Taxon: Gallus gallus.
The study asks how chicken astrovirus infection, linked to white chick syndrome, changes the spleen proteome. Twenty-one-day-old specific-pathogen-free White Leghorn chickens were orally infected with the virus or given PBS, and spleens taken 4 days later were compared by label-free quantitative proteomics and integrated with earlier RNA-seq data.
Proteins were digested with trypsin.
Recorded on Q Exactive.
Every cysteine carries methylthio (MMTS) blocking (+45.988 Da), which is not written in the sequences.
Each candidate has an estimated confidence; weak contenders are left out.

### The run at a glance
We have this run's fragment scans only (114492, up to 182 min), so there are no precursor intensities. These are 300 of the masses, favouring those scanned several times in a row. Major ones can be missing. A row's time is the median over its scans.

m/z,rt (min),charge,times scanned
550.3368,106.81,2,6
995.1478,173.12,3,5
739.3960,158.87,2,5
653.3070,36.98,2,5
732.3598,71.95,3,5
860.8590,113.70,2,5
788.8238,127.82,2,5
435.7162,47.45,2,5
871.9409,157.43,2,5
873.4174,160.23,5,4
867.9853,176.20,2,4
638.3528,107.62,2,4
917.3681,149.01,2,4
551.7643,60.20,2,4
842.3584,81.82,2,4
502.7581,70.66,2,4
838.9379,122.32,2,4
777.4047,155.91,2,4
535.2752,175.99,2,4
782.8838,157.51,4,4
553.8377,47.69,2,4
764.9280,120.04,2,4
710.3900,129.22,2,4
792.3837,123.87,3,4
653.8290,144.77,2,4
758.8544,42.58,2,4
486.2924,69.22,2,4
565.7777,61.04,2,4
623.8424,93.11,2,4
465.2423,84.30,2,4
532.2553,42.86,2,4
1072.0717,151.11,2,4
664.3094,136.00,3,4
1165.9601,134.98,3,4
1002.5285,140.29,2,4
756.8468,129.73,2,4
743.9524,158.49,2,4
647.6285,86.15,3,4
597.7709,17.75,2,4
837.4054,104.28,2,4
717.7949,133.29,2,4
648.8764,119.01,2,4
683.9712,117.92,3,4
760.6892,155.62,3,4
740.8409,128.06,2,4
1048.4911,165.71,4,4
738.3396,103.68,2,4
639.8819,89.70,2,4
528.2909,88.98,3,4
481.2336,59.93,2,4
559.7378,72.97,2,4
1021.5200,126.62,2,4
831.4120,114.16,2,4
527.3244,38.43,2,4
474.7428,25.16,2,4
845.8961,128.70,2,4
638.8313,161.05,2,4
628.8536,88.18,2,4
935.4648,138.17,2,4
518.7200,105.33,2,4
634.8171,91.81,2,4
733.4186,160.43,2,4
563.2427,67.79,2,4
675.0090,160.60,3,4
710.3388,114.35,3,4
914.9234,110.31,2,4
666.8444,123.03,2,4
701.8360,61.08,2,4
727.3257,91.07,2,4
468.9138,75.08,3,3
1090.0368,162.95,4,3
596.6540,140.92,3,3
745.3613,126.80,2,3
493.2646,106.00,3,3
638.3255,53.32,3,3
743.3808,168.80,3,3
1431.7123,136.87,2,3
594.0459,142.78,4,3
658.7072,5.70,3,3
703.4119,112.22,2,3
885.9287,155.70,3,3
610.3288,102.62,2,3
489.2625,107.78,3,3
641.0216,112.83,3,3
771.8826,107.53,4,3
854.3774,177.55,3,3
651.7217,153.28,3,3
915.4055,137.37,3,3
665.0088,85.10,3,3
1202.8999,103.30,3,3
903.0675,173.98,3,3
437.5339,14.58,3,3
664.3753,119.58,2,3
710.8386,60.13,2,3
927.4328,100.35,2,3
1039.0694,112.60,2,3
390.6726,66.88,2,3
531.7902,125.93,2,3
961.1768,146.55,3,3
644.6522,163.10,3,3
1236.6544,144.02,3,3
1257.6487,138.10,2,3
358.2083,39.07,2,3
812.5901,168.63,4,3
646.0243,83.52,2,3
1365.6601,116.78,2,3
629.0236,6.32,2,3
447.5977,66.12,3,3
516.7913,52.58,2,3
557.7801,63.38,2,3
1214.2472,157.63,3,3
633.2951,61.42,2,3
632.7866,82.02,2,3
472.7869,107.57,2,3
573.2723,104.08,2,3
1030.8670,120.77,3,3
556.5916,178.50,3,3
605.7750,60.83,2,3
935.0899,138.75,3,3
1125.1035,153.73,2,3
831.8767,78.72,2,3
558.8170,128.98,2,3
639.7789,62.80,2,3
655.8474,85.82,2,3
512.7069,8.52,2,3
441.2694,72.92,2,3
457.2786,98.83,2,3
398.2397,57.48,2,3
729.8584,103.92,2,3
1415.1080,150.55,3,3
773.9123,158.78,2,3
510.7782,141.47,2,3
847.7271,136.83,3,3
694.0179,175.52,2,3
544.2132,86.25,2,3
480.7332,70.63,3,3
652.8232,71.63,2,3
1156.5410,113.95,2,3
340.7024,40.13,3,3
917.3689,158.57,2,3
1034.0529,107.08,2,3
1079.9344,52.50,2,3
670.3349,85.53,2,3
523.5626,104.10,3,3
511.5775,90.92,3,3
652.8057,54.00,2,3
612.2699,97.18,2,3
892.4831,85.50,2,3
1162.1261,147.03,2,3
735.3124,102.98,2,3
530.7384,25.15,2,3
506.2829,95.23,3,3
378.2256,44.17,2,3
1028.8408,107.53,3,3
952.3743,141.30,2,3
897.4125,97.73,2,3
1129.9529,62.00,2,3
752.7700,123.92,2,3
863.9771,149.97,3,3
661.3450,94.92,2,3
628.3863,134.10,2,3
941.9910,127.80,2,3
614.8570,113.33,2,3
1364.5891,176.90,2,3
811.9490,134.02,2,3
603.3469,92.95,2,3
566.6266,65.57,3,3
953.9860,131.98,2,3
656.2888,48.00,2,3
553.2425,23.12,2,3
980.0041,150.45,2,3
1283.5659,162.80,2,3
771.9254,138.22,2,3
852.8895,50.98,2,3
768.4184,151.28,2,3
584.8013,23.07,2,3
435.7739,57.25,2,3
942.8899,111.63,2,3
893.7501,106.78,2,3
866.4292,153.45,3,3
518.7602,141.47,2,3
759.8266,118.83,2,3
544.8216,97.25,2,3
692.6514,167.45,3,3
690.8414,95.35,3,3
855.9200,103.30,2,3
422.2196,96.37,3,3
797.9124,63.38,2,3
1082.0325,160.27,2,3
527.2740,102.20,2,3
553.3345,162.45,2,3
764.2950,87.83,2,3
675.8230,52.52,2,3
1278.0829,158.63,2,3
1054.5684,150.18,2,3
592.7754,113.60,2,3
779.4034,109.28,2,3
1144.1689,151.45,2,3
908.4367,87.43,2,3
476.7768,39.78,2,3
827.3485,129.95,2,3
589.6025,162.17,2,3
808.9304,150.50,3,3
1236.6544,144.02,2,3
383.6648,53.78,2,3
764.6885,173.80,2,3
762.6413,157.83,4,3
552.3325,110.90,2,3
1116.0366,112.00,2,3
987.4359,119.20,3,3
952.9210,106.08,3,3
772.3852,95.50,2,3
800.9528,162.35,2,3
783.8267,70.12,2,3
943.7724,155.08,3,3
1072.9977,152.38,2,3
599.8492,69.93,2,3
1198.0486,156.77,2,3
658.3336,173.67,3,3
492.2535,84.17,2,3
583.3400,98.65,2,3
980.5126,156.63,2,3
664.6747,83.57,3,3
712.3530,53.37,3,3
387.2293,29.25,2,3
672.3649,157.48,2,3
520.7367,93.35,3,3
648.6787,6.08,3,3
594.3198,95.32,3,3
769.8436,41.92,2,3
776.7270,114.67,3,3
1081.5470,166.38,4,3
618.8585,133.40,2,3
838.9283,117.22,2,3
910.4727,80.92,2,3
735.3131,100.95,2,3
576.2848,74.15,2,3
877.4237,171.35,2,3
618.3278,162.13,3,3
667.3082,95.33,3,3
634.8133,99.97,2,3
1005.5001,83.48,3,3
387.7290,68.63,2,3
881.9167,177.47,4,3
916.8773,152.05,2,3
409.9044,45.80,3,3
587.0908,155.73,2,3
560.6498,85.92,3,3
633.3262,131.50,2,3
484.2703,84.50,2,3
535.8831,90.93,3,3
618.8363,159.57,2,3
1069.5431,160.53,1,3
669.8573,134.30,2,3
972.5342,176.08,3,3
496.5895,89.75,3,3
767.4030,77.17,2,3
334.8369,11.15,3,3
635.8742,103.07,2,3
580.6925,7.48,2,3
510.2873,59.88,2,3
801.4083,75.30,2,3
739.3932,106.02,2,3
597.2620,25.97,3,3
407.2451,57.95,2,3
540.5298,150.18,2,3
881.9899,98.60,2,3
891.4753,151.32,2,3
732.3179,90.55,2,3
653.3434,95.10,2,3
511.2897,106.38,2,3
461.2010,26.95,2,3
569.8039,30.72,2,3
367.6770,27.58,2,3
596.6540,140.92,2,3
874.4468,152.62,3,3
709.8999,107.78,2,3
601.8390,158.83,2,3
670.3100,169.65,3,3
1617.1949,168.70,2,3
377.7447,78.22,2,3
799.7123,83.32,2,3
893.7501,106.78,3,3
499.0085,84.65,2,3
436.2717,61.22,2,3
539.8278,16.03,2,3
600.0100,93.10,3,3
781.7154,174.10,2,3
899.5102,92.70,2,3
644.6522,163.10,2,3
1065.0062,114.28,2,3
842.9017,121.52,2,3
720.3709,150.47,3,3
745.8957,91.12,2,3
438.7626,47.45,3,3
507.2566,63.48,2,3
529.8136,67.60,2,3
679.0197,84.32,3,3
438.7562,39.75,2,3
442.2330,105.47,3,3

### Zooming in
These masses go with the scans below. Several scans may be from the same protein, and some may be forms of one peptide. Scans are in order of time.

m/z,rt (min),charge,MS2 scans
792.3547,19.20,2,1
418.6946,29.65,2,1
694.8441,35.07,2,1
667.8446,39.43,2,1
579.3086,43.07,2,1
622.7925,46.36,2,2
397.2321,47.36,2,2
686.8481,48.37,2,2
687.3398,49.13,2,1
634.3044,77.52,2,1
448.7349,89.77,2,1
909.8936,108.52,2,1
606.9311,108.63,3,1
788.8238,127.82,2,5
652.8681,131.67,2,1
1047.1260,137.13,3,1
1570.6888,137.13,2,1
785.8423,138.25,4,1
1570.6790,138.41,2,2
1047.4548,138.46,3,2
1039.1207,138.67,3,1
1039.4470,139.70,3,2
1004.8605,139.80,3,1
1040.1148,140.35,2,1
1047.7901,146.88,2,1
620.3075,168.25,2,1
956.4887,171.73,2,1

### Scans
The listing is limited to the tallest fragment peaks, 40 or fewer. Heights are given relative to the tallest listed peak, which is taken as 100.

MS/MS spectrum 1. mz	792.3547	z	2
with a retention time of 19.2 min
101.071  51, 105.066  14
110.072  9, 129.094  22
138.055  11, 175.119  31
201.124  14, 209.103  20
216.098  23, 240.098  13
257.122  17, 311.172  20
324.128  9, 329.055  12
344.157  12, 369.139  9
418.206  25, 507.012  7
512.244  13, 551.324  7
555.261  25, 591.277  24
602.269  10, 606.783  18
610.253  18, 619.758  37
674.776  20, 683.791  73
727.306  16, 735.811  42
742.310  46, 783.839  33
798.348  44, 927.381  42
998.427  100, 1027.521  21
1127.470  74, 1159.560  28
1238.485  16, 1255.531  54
Ion assignments:
* 175.12 = y1+
* 418.21 = y3+
* 555.26 = y4+
* 798.35 = y6+
* 927.38 = y7+
* 998.43 = y8+
* 1127.47 = y9+
* 1255.53 = y10+
* 735.81 = y12++
* 201.12 = b2+
* 1238.49 = y10-NH3+
* 619.76 = y10-NH3++
* 683.79 = y11-NH3++
* 727.31 = y12-NH3++
* 311.17 = b3-H2O+
* 783.84 = precursor-NH3++
* 216.10 = int. SQ
* 257.12 = int. QQ
* 344.16 = int. SQQ
* 101.07 = immonium Q
* 110.07 = immonium H
Plausible peptides: {"ISQQEAENEHNER": 0.99}

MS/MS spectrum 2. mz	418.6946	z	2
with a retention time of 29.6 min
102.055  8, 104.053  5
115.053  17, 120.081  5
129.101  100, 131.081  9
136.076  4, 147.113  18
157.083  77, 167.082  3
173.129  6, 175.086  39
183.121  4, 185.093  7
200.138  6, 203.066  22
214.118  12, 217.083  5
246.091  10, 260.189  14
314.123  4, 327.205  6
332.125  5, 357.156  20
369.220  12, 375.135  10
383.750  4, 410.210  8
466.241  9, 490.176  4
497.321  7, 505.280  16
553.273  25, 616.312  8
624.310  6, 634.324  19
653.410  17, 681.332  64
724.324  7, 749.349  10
Ion assignments:
* 147.11 = y1+
* 505.28 = y4+
* 634.32 = y5+
* 749.35 = y6+
* 203.07 = b2+
* 129.10 = y1-H2O+
* 616.31 = y5-H2O+
* 102.06 = immonium E
* 104.05 = immonium M
Plausible peptides: {"SDEMNLK": 0.95}

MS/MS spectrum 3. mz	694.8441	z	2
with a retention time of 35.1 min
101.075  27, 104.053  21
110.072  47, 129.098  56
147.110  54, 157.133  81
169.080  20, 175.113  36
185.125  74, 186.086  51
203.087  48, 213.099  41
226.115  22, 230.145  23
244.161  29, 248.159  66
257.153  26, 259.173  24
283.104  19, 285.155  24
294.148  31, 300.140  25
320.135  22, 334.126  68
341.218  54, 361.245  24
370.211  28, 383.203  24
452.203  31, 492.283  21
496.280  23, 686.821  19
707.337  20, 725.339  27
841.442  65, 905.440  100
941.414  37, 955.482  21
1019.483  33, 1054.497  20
Ion assignments:
* 147.11 = y1+
* 294.15 = y2+
* 707.34 = y6+
* 905.44 = y8+
* 1019.48 = y9+
* 185.13 = b2+
* 370.21 = b4+
* 841.44 = y8-CH4SO+
* 955.48 = y9-CH4SO+
* 157.13 = a2+
* 104.05 = immonium M
Plausible peptides: {"ALGQNPTNAEVM[Oxidation]K": 0.99}

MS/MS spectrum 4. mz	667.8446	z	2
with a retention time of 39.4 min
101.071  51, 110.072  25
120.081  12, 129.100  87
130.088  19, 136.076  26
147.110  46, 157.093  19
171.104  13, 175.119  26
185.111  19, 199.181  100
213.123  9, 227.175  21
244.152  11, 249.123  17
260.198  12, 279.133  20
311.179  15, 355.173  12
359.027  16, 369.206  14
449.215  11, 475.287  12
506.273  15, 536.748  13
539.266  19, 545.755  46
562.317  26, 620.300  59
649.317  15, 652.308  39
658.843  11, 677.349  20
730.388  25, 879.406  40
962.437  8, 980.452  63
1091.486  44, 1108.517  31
Ion assignments:
* 260.20 = y2+
* 475.29 = y4+
* 562.32 = y5+
* 677.35 = y6+
* 879.41 = y8+
* 980.45 = y9+
* 1108.52 = y10+
* 227.18 = b2+
* 130.09 = y1-NH3+
* 962.44 = y9-H2O+
* 1091.49 = y10-NH3+
* 545.76 = y10-H2O++
* 199.18 = a2+
* 658.84 = precursor-H2O++
* 101.07 = immonium Q
Plausible peptides: {"LIQTSDDSSQLK": 0.99}

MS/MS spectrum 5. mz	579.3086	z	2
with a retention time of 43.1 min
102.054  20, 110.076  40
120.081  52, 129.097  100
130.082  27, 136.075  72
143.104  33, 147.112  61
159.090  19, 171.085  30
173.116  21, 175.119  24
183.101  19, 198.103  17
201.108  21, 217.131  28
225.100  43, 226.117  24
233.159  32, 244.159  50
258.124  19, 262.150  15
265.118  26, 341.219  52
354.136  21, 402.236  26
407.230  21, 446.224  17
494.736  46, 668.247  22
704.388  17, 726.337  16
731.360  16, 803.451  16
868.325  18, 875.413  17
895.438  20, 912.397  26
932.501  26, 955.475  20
Ion assignments:
* 175.12 = y1+
* 262.15 = y2+
* 704.39 = y6+
* 803.45 = y7+
* 402.24 = y7++
* 932.50 = y8+
* 225.10 = b2+
* 354.14 = b3+
* 895.44 = b8+
* 102.05 = immonium E
Plausible peptides: {"SHEVISLESR via the M+1 peak": 0.90}

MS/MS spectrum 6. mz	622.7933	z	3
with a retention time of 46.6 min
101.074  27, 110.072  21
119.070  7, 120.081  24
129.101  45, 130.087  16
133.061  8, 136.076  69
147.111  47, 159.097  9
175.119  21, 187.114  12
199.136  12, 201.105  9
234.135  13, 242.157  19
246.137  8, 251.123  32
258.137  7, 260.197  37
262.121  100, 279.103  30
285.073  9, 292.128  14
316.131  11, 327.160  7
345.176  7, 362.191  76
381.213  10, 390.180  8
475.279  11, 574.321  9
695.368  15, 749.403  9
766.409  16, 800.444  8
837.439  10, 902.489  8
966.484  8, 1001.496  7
Ion assignments: none
Plausible peptides: unidentified

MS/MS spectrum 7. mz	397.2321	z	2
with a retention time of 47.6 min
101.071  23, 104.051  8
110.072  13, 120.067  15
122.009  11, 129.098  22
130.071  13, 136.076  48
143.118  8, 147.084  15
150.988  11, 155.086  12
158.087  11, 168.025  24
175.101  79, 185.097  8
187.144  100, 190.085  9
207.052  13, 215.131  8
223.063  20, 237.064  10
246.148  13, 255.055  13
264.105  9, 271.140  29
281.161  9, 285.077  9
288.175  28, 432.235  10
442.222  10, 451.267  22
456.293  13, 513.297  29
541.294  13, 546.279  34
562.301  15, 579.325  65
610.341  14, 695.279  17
Ion assignments:
* 579.33 = y5+
* 562.30 = y5-NH3+
* 281.16 = y5-H2O++
* 187.14 = a2+
Plausible peptides: {"TLFVASR": 0.25}

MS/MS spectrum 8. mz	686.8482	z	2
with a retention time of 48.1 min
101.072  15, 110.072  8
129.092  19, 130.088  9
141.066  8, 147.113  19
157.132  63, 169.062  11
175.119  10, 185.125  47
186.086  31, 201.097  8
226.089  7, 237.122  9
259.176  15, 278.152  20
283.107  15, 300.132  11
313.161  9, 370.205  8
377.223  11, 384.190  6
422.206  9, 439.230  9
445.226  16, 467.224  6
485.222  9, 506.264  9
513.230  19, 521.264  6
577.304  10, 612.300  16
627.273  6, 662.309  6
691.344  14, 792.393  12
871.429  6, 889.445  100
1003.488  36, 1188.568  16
Relative to scan 3, this peptide measures about 15.99 Da lighter. The peaks in common include scan 3's b4+ and y1+. Shifted by that mass: scan 3's y2+ to 278.15, y6+ to 691.34, y8+ to 889.45, y9+ to 1003.49.
Ion assignments:
* 147.11 = y1+
* 278.15 = y2+
* 377.22 = y3+
* 506.26 = y4+
* 577.30 = y5+
* 691.34 = y6+
* 792.39 = y7+
* 889.45 = y8+
* 445.23 = y8++
* 1003.49 = y9+
* 1188.57 = y11+
* 370.21 = b4+
* 130.09 = y1-NH3+
* 871.43 = y8-H2O+
* 467.22 = b5-NH3+
* 157.13 = a2+
* 186.09 = int. GQ
* 300.13 = int. GQN
* 384.19 = int. PTNA
* 513.23 = int. PTNAE
* 612.30 = int. PTNAEV
* 101.07 = immonium Q
Plausible peptides: {"ALGQNPTNAEVMK": 0.99}

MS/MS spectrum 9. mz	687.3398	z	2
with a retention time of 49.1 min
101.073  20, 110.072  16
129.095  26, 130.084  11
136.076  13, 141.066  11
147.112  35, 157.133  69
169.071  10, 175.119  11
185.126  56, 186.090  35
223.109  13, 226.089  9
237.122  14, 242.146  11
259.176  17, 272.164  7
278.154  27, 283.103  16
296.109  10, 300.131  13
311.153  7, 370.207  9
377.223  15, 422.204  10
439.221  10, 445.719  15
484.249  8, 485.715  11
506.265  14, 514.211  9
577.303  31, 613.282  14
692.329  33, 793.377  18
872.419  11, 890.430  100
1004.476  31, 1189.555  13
Relative to scan 8, the neutral mass is about 0.98 Da heavier. Recurring here: scan 8's b4+, y1+, y2+, y3+, y4+ and y5+. Shifted by that mass, divided by the ion's charge: that scan's y6+ to 692.33, y7+ to 793.38, y8+ to 890.43, y8++ to 445.72, y9+ to 1004.48.
Ion assignments:
* 147.11 = y1+
* 278.15 = y2+
* 377.22 = y3+
* 506.27 = y4+
* 577.30 = y5+
* 692.33 = y6+
* 793.38 = y7+
* 890.43 = y8+
* 445.72 = y8++
* 1004.48 = y9+
* 1189.56 = y11+
* 185.13 = b2+
* 242.15 = b3+
* 370.21 = b4+
* 484.25 = b5+
* 130.08 = y1-NH3+
* 872.42 = y8-H2O+
* 157.13 = a2+
* 300.13 = int. GQN
* 514.21 = int. PTN[Deamidated]AE
* 613.28 = int. PTN[Deamidated]AEV
Plausible peptides: {"ALGQNPTN[Deamidated]AEVMK": 0.99}

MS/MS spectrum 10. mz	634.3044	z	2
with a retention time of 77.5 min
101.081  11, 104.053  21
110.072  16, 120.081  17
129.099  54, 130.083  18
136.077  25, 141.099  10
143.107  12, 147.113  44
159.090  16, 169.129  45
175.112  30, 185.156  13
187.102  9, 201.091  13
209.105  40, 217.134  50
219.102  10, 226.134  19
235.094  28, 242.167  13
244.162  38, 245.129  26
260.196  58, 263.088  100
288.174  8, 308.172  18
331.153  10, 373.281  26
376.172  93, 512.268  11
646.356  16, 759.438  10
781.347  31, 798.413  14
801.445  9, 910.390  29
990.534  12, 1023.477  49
Ion assignments:
* 781.35 = y6+
* 910.39 = y7+
* 1023.48 = y8+
* 245.13 = b2+
* 217.13 = a2+
* 104.05 = immonium M
* 120.08 = immonium F
Plausible peptides: {"LMLESQEFDR": 0.60}

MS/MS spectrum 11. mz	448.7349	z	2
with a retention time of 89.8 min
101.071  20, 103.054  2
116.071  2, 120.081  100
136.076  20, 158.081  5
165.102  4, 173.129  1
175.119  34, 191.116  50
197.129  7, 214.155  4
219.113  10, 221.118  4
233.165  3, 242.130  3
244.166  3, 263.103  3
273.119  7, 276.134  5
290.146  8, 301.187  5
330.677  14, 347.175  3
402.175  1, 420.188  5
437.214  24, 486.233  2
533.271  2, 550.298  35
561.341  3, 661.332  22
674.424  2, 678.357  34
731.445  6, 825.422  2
Ion assignments:
* 175.12 = y1+
* 290.15 = y2+
* 437.21 = y3+
* 550.30 = y4+
* 678.36 = y5+
* 825.42 = y6+
* 219.11 = b2+
* 347.18 = b3+
* 273.12 = y2-NH3+
* 420.19 = y3-NH3+
* 533.27 = y4-NH3+
* 661.33 = y5-NH3+
* 330.68 = y5-H2O++
* 191.12 = a2+
* 263.10 = int. FD
* 276.13 = int. FQ
* 101.07 = immonium Q
* 120.08 = immonium F
Plausible peptides: {"AFQLFDR": 0.99}

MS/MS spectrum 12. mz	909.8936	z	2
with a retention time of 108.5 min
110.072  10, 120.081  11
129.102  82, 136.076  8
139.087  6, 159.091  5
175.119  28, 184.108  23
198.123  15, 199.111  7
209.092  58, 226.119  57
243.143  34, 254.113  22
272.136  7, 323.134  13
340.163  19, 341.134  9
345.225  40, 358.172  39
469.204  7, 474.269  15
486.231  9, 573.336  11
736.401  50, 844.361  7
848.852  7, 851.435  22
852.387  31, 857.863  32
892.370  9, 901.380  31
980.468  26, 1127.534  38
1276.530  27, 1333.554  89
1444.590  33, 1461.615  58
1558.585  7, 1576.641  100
Ion assignments:
* 175.12 = y1+
* 345.23 = y3+
* 474.27 = y4+
* 573.34 = y5+
* 736.40 = y6+
* 851.44 = y7+
* 980.47 = y8+
* 1127.53 = y9+
* 1276.53 = y10+
* 1333.55 = y11+
* 1461.62 = y12+
* 1576.64 = y13+
* 243.14 = b2+
* 358.17 = b3+
* 486.23 = b4+
* 1444.59 = y12-NH3+
* 844.36 = y14-NH3++
* 226.12 = b2-NH3+
* 340.16 = b3-H2O+
* 469.20 = b4-NH3+
* 901.38 = precursor-NH3++
* 120.08 = immonium F
* 136.08 = immonium Y
Plausible peptides: {"NKDQGCFEDYVEGLR": 0.99}

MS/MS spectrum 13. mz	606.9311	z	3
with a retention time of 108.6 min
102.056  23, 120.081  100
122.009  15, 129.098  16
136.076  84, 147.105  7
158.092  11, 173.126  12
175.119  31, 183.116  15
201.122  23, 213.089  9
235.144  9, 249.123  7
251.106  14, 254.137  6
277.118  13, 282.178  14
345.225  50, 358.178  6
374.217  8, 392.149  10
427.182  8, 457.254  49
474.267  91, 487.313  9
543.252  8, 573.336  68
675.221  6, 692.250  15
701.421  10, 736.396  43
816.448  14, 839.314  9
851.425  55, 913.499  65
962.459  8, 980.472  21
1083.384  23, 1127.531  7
Same neutral mass as scan 12, at another charge and at about the same time. The peaks in common include scan 12's y1+, y3+, y4+, y5+, y6+, y7+, y8+ and y9+.
Ion assignments:
* 175.12 = y1+
* 345.23 = y3+
* 474.27 = y4+
* 573.34 = y5+
* 736.40 = y6+
* 851.43 = y7+
* 980.47 = y8+
* 1127.53 = y9+
* 543.25 = b5+
* 692.25 = b6+
* 839.31 = b7+
* 1083.38 = b9+
* 158.09 = y1-NH3+
* 962.46 = y8-H2O+
* 675.22 = b6-NH3+
* 249.12 = int. FE-CO
* 277.12 = int. FE
* 102.06 = immonium E
* 120.08 = immonium F
* 136.08 = immonium Y
Plausible peptides: {"NKDQGCFEDYVEGLR": 0.99}

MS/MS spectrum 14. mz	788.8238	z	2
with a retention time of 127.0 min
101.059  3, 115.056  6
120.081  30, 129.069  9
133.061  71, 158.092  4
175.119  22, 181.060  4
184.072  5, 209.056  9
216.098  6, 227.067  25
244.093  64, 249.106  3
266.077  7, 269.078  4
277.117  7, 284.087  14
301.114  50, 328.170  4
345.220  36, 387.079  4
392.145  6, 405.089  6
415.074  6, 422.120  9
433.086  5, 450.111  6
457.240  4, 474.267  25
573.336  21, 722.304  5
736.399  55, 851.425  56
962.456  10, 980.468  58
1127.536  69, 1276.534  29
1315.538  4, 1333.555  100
Against scan 13, the neutral mass is about 242.14 Da lighter. Shared peaks include that scan's y1+, y4+, y5+, y6+, y7+, y8+ and y9+. Moved by the same mass: scan 13's b5+ to 301.11 (b3+ here), b6+ to 450.11 (b4+ here).
Ion assignments:
* 175.12 = y1+
* 474.27 = y4+
* 573.34 = y5+
* 736.40 = y6+
* 851.43 = y7+
* 980.47 = y8+
* 1127.54 = y9+
* 1276.53 = y10+
* 1333.56 = y11+
* 244.09 = b2+
* 301.11 = b3+
* 450.11 = b4+
* 158.09 = y1-NH3+
* 457.24 = y4-NH3+
* 962.46 = y8-H2O+
* 1315.54 = y11-H2O+
* 722.30 = y12-H2O++
* 227.07 = b2-NH3+
* 284.09 = b3-NH3+
* 433.09 = b4-NH3+
* 216.10 = a2+
* 277.12 = int. FE
* 392.15 = int. FED
* 120.08 = immonium F
Plausible peptides: {"DQGCFEDYVEGLR": 0.99}

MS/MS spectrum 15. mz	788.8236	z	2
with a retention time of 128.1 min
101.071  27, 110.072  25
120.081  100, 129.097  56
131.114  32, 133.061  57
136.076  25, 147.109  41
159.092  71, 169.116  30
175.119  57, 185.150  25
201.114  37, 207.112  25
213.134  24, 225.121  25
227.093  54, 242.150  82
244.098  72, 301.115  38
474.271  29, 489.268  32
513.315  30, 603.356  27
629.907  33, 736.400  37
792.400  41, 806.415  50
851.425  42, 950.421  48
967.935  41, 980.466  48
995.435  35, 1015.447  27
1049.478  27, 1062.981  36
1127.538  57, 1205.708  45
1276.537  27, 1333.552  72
The same precursor as scan 14. Recurring here: that scan's y1+, y4+, y6+, y7+, y8+, y9+, y10+ and y11+.
Ion assignments:
* 175.12 = y1+
* 474.27 = y4+
* 736.40 = y6+
* 851.43 = y7+
* 980.47 = y8+
* 1127.54 = y9+
* 1276.54 = y10+
* 1333.55 = y11+
* 301.12 = b3+
* 101.07 = immonium Q
* 120.08 = immonium F
* 136.08 = immonium Y
Plausible peptides: {"DQGCFEDYVEGLR": 0.99}

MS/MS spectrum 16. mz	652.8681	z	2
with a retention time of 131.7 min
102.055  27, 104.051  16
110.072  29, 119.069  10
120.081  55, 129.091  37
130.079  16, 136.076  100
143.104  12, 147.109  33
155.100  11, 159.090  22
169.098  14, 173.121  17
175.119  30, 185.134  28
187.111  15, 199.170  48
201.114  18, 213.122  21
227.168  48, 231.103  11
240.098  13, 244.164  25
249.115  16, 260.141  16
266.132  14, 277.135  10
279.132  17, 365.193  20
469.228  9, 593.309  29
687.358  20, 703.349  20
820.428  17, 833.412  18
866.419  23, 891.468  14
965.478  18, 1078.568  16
Ion assignments: none
Plausible peptides: unidentified

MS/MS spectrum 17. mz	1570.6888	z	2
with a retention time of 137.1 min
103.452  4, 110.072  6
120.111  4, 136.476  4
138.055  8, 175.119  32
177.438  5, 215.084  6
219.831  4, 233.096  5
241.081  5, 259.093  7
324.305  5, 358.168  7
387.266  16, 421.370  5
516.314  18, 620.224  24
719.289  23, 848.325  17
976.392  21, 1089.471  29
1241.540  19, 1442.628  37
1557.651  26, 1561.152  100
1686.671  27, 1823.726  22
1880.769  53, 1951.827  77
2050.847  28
Ion assignments:
* 175.12 = y1+
* 387.27 = y3+
* 516.31 = y4+
* 1442.63 = y12+
* 1557.65 = y13+
* 1880.77 = y16+
* 1951.83 = y17+
* 233.10 = b2+
* 620.22 = b5+
* 719.29 = b6+
* 848.33 = b7+
* 976.39 = b8+
* 1089.47 = b9+
* 215.08 = b2-H2O+
* 1561.15 = precursor-H2O++
* 241.08 = int. EE-H2O
* 259.09 = int. EE
* 110.07 = immonium H
Plausible peptides: {"MTEEEVEQLVAGHEDSNGCINYEELVR via the M+1 peak": 0.99}

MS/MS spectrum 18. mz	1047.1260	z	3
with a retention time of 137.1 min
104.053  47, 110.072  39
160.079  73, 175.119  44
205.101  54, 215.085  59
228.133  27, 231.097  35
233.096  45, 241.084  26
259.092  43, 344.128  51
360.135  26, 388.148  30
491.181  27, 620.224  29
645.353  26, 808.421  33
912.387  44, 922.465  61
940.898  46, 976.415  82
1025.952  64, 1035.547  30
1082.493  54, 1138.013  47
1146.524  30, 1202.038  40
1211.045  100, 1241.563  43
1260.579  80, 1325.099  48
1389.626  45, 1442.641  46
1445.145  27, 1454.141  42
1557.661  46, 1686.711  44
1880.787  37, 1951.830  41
Ion assignments:
* 175.12 = y1+
* 645.35 = y5+
* 808.42 = y6+
* 922.47 = y7+
* 1035.55 = y8+
* 1241.56 = y10+
* 1442.64 = y12+
* 1557.66 = y13+
* 1686.71 = y14+
* 912.39 = y15++
* 1880.79 = y16+
* 940.90 = y16++
* 1951.83 = y17+
* 976.42 = y17++
* 1025.95 = y18++
* 1082.49 = y19++
* 1146.52 = y20++
* 1211.05 = y21++
* 1260.58 = y22++
* 1325.10 = y23++
* 1389.63 = y24++
* 1454.14 = y25++
* 233.10 = b2+
* 491.18 = b4+
* 620.22 = b5+
* 1138.01 = y20-NH3++
* 1202.04 = y21-H2O++
* 1445.15 = y25-H2O++
* 215.09 = b2-H2O+
* 344.13 = b3-H2O+
* 205.10 = a2+
* 228.13 = int. IN
* 231.10 = int. TE
* 241.08 = int. EE-H2O
* 259.09 = int. EE
* 104.05 = immonium M
* 110.07 = immonium H
Plausible peptides: {"MTEEEVEQLVAGHEDSNGCINYEELVR": 0.99}

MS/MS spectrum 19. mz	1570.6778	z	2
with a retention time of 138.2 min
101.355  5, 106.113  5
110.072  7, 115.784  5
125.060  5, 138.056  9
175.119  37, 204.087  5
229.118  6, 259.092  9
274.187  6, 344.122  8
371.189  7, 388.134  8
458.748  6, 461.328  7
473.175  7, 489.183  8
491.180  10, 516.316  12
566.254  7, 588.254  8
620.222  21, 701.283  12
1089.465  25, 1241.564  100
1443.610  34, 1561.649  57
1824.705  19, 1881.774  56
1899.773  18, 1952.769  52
Compared with scan 18, the neutral mass is about 0.98 Da heavier. Recurring here: scan 18's b4+, b5+, y1+ and y10+. Shifted by that mass: scan 18's y12+ to 1443.61, y16+ to 1881.77.
Ion assignments:
* 175.12 = y1+
* 274.19 = y2+
* 516.32 = y4+
* 1241.56 = y10+
* 1443.61 = y12+
* 1881.77 = y16+
* 491.18 = b4+
* 620.22 = b5+
* 701.28 = b6-H2O+
* 229.12 = int. EV
* 259.09 = int. EE
* 371.19 = int. EQL
* 388.13 = int. EEE
* 489.18 = int. TEEE
* 110.07 = immonium H
Plausible peptides: {"MTEEEVEQLVAGHEDSN[Deamidated]GCINYEELVR": 0.90}

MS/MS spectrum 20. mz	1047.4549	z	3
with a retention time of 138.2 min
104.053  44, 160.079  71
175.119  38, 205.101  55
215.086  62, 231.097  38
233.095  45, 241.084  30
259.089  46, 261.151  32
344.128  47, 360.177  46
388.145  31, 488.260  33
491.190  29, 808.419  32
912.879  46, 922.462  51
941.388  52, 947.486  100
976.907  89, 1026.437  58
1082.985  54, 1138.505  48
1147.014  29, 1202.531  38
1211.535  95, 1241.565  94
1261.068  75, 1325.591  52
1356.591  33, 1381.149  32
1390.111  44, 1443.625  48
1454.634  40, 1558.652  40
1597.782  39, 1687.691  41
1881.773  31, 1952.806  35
The same neutral mass as scan 19, at another charge and at about the same time. Shared peaks include that scan's y1+, y10+, y12+ and y16+.
Ion assignments:
* 175.12 = y1+
* 808.42 = y6+
* 922.46 = y7+
* 1241.57 = y10+
* 1356.59 = y11+
* 1443.63 = y12+
* 1558.65 = y13+
* 1687.69 = y14+
* 912.88 = y15++
* 1881.77 = y16+
* 941.39 = y16++
* 1952.81 = y17+
* 976.91 = y17++
* 1026.44 = y18++
* 1082.99 = y19++
* 1147.01 = y20++
* 1211.54 = y21++
* 1261.07 = y22++
* 1325.59 = y23++
* 1390.11 = y24++
* 1454.63 = y25++
* 233.10 = b2+
* 1138.51 = y20-NH3++
* 1202.53 = y21-H2O++
* 215.09 = b2-H2O+
* 344.13 = b3-H2O+
* 205.10 = a2+
* 231.10 = int. TE
* 104.05 = immonium M
Plausible peptides: {"MTEEEVEQLVAGHEDSN[Deamidated]GCINYEELVR": 0.99}

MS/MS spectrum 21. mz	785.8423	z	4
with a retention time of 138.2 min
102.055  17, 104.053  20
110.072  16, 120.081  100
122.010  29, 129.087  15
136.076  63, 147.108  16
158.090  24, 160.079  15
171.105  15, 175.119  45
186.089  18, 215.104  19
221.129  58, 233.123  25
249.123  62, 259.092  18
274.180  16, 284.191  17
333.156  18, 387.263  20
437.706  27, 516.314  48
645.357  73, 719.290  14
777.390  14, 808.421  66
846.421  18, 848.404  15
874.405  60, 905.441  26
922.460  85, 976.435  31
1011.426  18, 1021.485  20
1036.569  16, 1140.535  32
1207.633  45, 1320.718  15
Ion assignments:
* 175.12 = y1+
* 516.31 = y4+
* 645.36 = y5+
* 808.42 = y6+
* 922.46 = y7+
* 719.29 = b6+
* 158.09 = y1-NH3+
* 905.44 = y7-NH3+
* 102.06 = immonium E
* 104.05 = immonium M
* 110.07 = immonium H
* 136.08 = immonium Y
Plausible peptides: {"MTEEEVEQLVAGHEDSN[Deamidated]GCINYEELVR": 0.45, "MTEEEVEQ[Deamidated]LVAGHEDSNGCINYEELVR": 0.10}

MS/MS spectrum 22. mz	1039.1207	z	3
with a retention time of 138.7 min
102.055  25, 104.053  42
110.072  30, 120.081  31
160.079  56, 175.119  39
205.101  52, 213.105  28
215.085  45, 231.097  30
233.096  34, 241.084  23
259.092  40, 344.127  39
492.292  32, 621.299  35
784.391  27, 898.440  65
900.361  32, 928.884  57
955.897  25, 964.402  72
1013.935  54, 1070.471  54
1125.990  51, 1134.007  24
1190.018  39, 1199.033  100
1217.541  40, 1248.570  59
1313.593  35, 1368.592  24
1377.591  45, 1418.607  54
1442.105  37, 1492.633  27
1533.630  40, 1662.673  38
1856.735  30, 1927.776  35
Ion assignments:
* 175.12 = y1+
* 492.29 = y4+
* 784.39 = y6+
* 898.44 = y7+
* 1217.54 = y10+
* 1418.61 = y12+
* 1533.63 = y13+
* 1662.67 = y14+
* 900.36 = y15++
* 1856.74 = y16+
* 928.88 = y16++
* 1927.78 = y17+
* 964.40 = y17++
* 1013.94 = y18++
* 1070.47 = y19++
* 1199.03 = y21++
* 1248.57 = y22++
* 1377.59 = y24++
* 1442.11 = y25++
* 1492.63 = y26++
* 233.10 = b2+
* 1313.59 = y11-H2O+
* 955.90 = y17-NH3++
* 1125.99 = y20-NH3++
* 1190.02 = y21-H2O++
* 1368.59 = y24-H2O++
* 215.09 = b2-H2O+
* 344.13 = b3-H2O+
* 205.10 = a2+
* 231.10 = int. TE
* 259.09 = int. EE
* 102.06 = immonium E
* 104.05 = immonium M
* 110.07 = immonium H
* 120.08 = immonium F
Plausible peptides: {"MTEEEVEQLVAGHEDSNGCINYEAFVR": 0.99}

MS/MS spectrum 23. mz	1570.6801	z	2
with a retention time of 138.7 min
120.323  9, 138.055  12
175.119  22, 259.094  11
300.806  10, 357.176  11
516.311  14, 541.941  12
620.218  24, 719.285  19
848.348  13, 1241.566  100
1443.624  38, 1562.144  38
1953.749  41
The same neutral mass as scan 20, in a different charge state and at about the same time. The peaks in common include that scan's y1+, y10+ and y12+.
Ion assignments:
* 175.12 = y1+
* 516.31 = y4+
* 1241.57 = y10+
* 1443.62 = y12+
* 620.22 = b5+
* 719.29 = b6+
* 848.35 = b7+
* 1562.14 = precursor-NH3++
* 259.09 = int. EE
* 357.18 = int. VEQ
Plausible peptides: {"MTEEEVEQLVAGHEDSN[Deamidated]GCINYEELVR": 0.90}

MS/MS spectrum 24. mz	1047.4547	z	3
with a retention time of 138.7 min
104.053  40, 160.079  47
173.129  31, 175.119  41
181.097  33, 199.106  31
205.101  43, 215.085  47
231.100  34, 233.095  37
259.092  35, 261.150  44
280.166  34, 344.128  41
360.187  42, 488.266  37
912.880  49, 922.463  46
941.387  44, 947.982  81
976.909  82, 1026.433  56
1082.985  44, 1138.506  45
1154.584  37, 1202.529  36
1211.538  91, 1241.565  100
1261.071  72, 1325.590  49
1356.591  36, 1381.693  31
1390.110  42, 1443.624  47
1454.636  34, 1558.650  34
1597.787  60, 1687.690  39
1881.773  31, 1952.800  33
Same precursor as scan 20. The peaks in common include scan 20's y17+, y17++, y19++, y21++, y22++, y23++, y24++ and y25++.
Ion assignments:
* 175.12 = y1+
* 922.46 = y7+
* 1241.57 = y10+
* 1356.59 = y11+
* 1443.62 = y12+
* 1558.65 = y13+
* 1687.69 = y14+
* 912.88 = y15++
* 1881.77 = y16+
* 941.39 = y16++
* 1952.80 = y17+
* 976.91 = y17++
* 1082.99 = y19++
* 1211.54 = y21++
* 1261.07 = y22++
* 1325.59 = y23++
* 1390.11 = y24++
* 1454.64 = y25++
* 233.10 = b2+
* 1138.51 = y20-NH3++
* 1202.53 = y21-H2O++
* 215.09 = b2-H2O+
* 344.13 = b3-H2O+
* 205.10 = a2+
* 231.10 = int. TE
* 259.09 = int. EE
* 104.05 = immonium M
Plausible peptides: {"MTEEEVEQLVAGHEDSN[Deamidated]GCINYEELVR": 0.99}

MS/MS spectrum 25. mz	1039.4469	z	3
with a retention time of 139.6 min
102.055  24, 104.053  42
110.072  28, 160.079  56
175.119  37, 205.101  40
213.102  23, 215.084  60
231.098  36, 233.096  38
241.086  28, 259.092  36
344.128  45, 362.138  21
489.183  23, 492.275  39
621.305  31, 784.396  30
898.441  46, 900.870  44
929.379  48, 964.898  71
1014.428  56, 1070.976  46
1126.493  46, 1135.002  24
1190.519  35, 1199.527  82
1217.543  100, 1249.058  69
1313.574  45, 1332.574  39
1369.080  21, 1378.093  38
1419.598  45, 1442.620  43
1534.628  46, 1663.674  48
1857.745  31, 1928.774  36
Relative to scan 22, the neutral mass is about 0.98 Da heavier. Recurring here: that scan's b2+, y1+, y6+, y7+ and y10+. Shifted by that mass, divided by the ion's charge: that scan's y12+ to 1419.60, y13+ to 1534.63, y14+ to 1663.67, y15++ to 900.87, y16+ to 1857.75.
Ion assignments:
* 175.12 = y1+
* 784.40 = y6+
* 898.44 = y7+
* 1217.54 = y10+
* 1332.57 = y11+
* 1419.60 = y12+
* 1534.63 = y13+
* 1663.67 = y14+
* 900.87 = y15++
* 1857.75 = y16+
* 929.38 = y16++
* 1928.77 = y17+
* 964.90 = y17++
* 1014.43 = y18++
* 1070.98 = y19++
* 1135.00 = y20++
* 1199.53 = y21++
* 1249.06 = y22++
* 1313.57 = y23++
* 1378.09 = y24++
* 1442.62 = y25++
* 233.10 = b2+
* 362.14 = b3+
* 1126.49 = y20-NH3++
* 1190.52 = y21-H2O++
* 215.08 = b2-H2O+
* 344.13 = b3-H2O+
* 205.10 = a2+
* 231.10 = int. TE
* 259.09 = int. EE
* 489.18 = int. TEEE
* 102.06 = immonium E
* 104.05 = immonium M
* 110.07 = immonium H
Plausible peptides: {"MTEEEVEQLVAGHEDSN[Deamidated]GCINYEAFVR": 0.99}

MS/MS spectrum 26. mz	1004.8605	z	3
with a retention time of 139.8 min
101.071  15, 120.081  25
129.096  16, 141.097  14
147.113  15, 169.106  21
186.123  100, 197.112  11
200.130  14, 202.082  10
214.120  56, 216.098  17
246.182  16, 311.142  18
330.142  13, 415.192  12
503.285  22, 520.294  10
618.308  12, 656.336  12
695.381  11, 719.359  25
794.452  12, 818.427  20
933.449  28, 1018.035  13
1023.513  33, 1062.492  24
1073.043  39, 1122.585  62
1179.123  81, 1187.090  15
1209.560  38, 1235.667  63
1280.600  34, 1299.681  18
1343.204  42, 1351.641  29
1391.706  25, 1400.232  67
Ion assignments:
* 147.11 = y1+
* 246.18 = y2+
* 503.29 = y4+
* 618.31 = y5+
* 719.36 = y6+
* 818.43 = y7+
* 933.45 = y8+
* 1062.49 = y9+
* 1209.56 = y10+
* 1280.60 = y11+
* 1351.64 = y12+
* 1023.51 = y18++
* 1073.04 = y19++
* 1122.59 = y20++
* 1179.12 = y21++
* 1235.67 = y22++
* 1299.68 = y23++
* 1343.20 = y24++
* 1400.23 = y25++
* 214.12 = b2+
* 415.19 = b4+
* 656.34 = b6+
* 1391.71 = y25-NH3++
* 186.12 = a2+
* 202.08 = int. NS
* 216.10 = int. SQ
* 330.14 = int. NSQ
* 101.07 = immonium Q
* 120.08 = immonium F
Plausible peptides: {"NVNSQLLVVRPDLNVAAFEDVTDQEVK": 0.99}

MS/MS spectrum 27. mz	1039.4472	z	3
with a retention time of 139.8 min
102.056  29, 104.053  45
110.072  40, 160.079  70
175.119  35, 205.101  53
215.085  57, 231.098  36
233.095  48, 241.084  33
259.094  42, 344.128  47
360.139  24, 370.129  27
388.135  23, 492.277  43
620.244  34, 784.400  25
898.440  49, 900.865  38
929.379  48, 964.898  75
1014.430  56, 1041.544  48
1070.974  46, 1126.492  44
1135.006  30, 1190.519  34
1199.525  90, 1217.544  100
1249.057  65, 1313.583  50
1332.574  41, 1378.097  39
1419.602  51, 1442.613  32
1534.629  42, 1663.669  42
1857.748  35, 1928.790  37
Same precursor as scan 25 and at about the same time. Shared peaks include that scan's y18++, y19++, y20++, y21++, y22++, y23++, y24++ and y25++.
Ion assignments:
* 175.12 = y1+
* 784.40 = y6+
* 898.44 = y7+
* 1217.54 = y10+
* 1332.57 = y11+
* 1419.60 = y12+
* 1534.63 = y13+
* 1663.67 = y14+
* 900.87 = y15++
* 1857.75 = y16+
* 929.38 = y16++
* 1928.79 = y17+
* 964.90 = y17++
* 1014.43 = y18++
* 1070.97 = y19++
* 1135.01 = y20++
* 1199.53 = y21++
* 1249.06 = y22++
* 1313.58 = y23++
* 1378.10 = y24++
* 1442.61 = y25++
* 233.10 = b2+
* 1126.49 = y20-NH3++
* 1190.52 = y21-H2O++
* 215.09 = b2-H2O+
* 344.13 = b3-H2O+
* 205.10 = a2+
* 231.10 = int. TE
* 259.09 = int. EE
* 360.14 = int. TEE
* 388.14 = int. EEE
* 102.06 = immonium E
* 104.05 = immonium M
* 110.07 = immonium H
Plausible peptides: {"MTEEEVEQLVAGHEDSN[Deamidated]GCINYEAFVR": 0.99}

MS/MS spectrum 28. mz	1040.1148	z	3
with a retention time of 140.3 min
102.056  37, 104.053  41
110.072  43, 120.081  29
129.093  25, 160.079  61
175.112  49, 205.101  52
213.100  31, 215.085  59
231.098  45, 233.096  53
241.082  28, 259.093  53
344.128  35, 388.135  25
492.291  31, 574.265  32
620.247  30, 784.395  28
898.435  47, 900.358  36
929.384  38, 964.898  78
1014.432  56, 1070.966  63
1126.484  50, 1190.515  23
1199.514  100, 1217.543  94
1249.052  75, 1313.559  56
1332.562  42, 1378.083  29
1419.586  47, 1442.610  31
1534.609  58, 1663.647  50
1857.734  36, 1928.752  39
Ion assignments:
* 492.29 = y4+
* 784.40 = y6+
* 898.44 = y7+
* 1217.54 = y10+
* 1332.56 = y11+
* 1419.59 = y12+
* 1534.61 = y13+
* 1663.65 = y14+
* 1857.73 = y16+
* 929.38 = y16++
* 1928.75 = y17+
* 964.90 = y17++
* 1014.43 = y18++
* 1070.97 = y19++
* 1199.51 = y21++
* 1249.05 = y22++
* 1313.56 = y23++
* 1378.08 = y24++
* 1442.61 = y25++
* 233.10 = b2+
* 1126.48 = y20-NH3++
* 1190.52 = y21-H2O++
* 215.09 = b2-H2O+
* 344.13 = b3-H2O+
* 205.10 = a2+
* 231.10 = int. TE
* 388.14 = int. EEE
* 102.06 = immonium E
* 104.05 = immonium M
* 110.07 = immonium H
* 120.08 = immonium F
Plausible peptides: {"MTEEEVEQLVAGHEDSN[Deamidated]GCINYEAFVR via the M+2 peak": 0.90}

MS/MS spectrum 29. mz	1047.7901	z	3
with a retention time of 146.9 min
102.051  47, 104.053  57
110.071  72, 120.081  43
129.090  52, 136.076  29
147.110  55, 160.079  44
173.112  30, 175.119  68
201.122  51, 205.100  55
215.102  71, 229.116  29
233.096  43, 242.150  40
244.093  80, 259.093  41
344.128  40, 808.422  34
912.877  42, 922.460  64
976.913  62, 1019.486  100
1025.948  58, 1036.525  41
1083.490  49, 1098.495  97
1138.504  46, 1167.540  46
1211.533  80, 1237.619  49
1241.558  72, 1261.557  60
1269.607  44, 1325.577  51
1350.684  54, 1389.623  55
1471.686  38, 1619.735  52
Ion assignments:
* 175.12 = y1+
* 808.42 = y6+
* 922.46 = y7+
* 1241.56 = y10+
* 912.88 = y15++
* 976.91 = y17++
* 1211.53 = y21++
* 1325.58 = y23++
* 233.10 = b2+
* 1138.50 = y20-NH3++
* 344.13 = b3-H2O+
* 205.10 = a2+
* 201.12 = int. EV-CO
* 229.12 = int. EV
* 242.15 = int. QL
* 259.09 = int. EE
* 104.05 = immonium M
* 110.07 = immonium H
* 136.08 = immonium Y
Plausible peptides: {"MTEEEVEQLVAGHEDSN[Deamidated]GCINYEELVR via the M+1 peak": 0.90}

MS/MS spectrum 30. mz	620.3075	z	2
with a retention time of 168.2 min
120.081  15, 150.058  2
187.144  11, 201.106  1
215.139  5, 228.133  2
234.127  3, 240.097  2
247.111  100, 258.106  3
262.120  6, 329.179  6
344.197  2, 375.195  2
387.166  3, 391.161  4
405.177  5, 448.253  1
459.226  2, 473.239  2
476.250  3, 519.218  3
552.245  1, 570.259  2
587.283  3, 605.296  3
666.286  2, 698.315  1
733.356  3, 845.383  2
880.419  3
Ion assignments:
* 150.06 = y1+
* 247.11 = y2+
* 215.14 = b2+
* 329.18 = b3+
* 476.25 = b4+
* 605.30 = b5+
* 733.36 = b6+
* 880.42 = b7+
* 459.23 = b4-NH3+
* 587.28 = b5-H2O+
* 187.14 = a2+
* 448.25 = a4+
* 228.13 = int. LN
* 240.10 = int. EQ-H2O
* 258.11 = int. EQ
* 262.12 = int. NF
* 387.17 = int. FEQ-H2O
* 391.16 = int. NFE
* 405.18 = int. FEQ
* 519.22 = int. NFEQ
* 552.25 = int. FEQF
* 120.08 = immonium F
Plausible peptides: {"TLNFEQFLPM": 0.99}

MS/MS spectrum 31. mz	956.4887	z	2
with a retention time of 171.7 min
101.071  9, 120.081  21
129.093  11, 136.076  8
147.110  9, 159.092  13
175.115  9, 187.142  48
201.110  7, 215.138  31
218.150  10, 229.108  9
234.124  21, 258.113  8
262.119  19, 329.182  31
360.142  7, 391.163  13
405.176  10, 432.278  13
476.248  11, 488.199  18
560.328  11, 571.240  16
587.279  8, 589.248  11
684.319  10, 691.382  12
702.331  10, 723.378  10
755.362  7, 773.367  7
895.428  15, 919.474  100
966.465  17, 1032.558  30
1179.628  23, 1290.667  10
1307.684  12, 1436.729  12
Against scan 30, the neutral mass is about 672.36 Da heavier. The peaks in common include scan 30's b2+, b3+ and b4+. Moved by the same mass: that scan's y2+ to 919.47 (y8+ here).
Ion assignments:
* 218.15 = y2+
* 432.28 = y4+
* 691.38 = y6+
* 919.47 = y8+
* 1032.56 = y9+
* 1179.63 = y10+
* 1307.68 = y11+
* 1436.73 = y12+
* 215.14 = b2+
* 329.18 = b3+
* 476.25 = b4+
* 1290.67 = y11-NH3+
* 587.28 = b5-H2O+
* 187.14 = a2+
* 234.12 = int. NF-CO
* 262.12 = int. NF
* 360.14 = int. PMM
* 391.16 = int. NFE
* 405.18 = int. FEQ
* 488.20 = int. PMMQ
* 589.25 = int. PMMQT
* 702.33 = int. PMMQTI
* 101.07 = immonium Q
* 120.08 = immonium F
Plausible peptides: {"TLNFEQFLPMMQTIAK": 0.99}

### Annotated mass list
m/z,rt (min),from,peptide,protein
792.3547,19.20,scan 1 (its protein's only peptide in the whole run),ISQQEAENEHNER,SAMD9L (rests on one peptide)
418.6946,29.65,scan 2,SDEMNLK,MYL6
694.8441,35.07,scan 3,ALGQNPTNAEVM[Oxidation]K,MYL6
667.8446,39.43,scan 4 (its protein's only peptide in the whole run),LIQTSDDSSQLK,CEP135 (rests on one peptide)
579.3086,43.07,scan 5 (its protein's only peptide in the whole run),SHEVISLESR via the M+1 peak,CEP135 (rests on one peptide)
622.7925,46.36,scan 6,unknown,-
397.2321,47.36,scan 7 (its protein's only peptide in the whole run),TLFVASR (only a guess),"CGTL, if the peptide is right (rests on one peptide)"
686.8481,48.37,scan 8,ALGQNPTNAEVMK,MYL6
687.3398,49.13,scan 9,ALGQNPTN[Deamidated]AEVMK,MYL6
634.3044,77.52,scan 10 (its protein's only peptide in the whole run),LMLESQEFDR (uncertain),"DHTKD1, if the peptide is right (rests on one peptide)"
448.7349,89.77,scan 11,AFQLFDR,MYL6
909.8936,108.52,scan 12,NKDQGCFEDYVEGLR,MYL6
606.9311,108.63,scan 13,NKDQGCFEDYVEGLR,MYL6
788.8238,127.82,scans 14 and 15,DQGCFEDYVEGLR,MYL6
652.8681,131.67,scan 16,unknown,-
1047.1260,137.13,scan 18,MTEEEVEQLVAGHEDSNGCINYEELVR,MYL6
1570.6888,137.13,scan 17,MTEEEVEQLVAGHEDSNGCINYEELVR via the M+1 peak,MYL6
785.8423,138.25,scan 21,MTEEEVEQLVAGHEDSN[Deamidated]GCINYEELVR (only a guess),"MYL6, if the peptide is right"
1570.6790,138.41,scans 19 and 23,MTEEEVEQLVAGHEDSN[Deamidated]GCINYEELVR,MYL6
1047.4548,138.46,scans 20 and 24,MTEEEVEQLVAGHEDSN[Deamidated]GCINYEELVR,MYL6
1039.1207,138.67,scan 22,MTEEEVEQLVAGHEDSNGCINYEAFVR,a variant or close relative of MYL6
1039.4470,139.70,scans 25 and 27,MTEEEVEQLVAGHEDSN[Deamidated]GCINYEAFVR,a variant or close relative of MYL6
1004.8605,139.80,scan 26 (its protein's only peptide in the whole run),NVNSQLLVVRPDLNVAAFEDVTDQEVK,IL18 (rests on one peptide)
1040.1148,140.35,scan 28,MTEEEVEQLVAGHEDSN[Deamidated]GCINYEAFVR via the M+2 peak,a variant or close relative of MYL6
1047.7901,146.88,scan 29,MTEEEVEQLVAGHEDSN[Deamidated]GCINYEELVR via the M+1 peak,MYL6
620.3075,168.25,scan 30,TLNFEQFLPM,a variant or close relative of MYL6
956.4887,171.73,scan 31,TLNFEQFLPMMQTIAK,a variant or close relative of MYL6

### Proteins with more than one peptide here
- Scans 2, 3, 8, 9, 11, 12, 13, 14, 15, 17, 18, 19, 20, 22, 23, 24, 25, 27, 28, 29, 30 and 31: 9 peptides of Myosin light polypeptide 6 (MYL6, P02607) or of its close relatives. Scan 21 may belong here too.
- Scans 4 and 5: 2 peptides of Centrosomal protein 135 (CEP135, A0A8V0YR31). These scans cover residues 253-262 and 640-651 of its 1150 residues.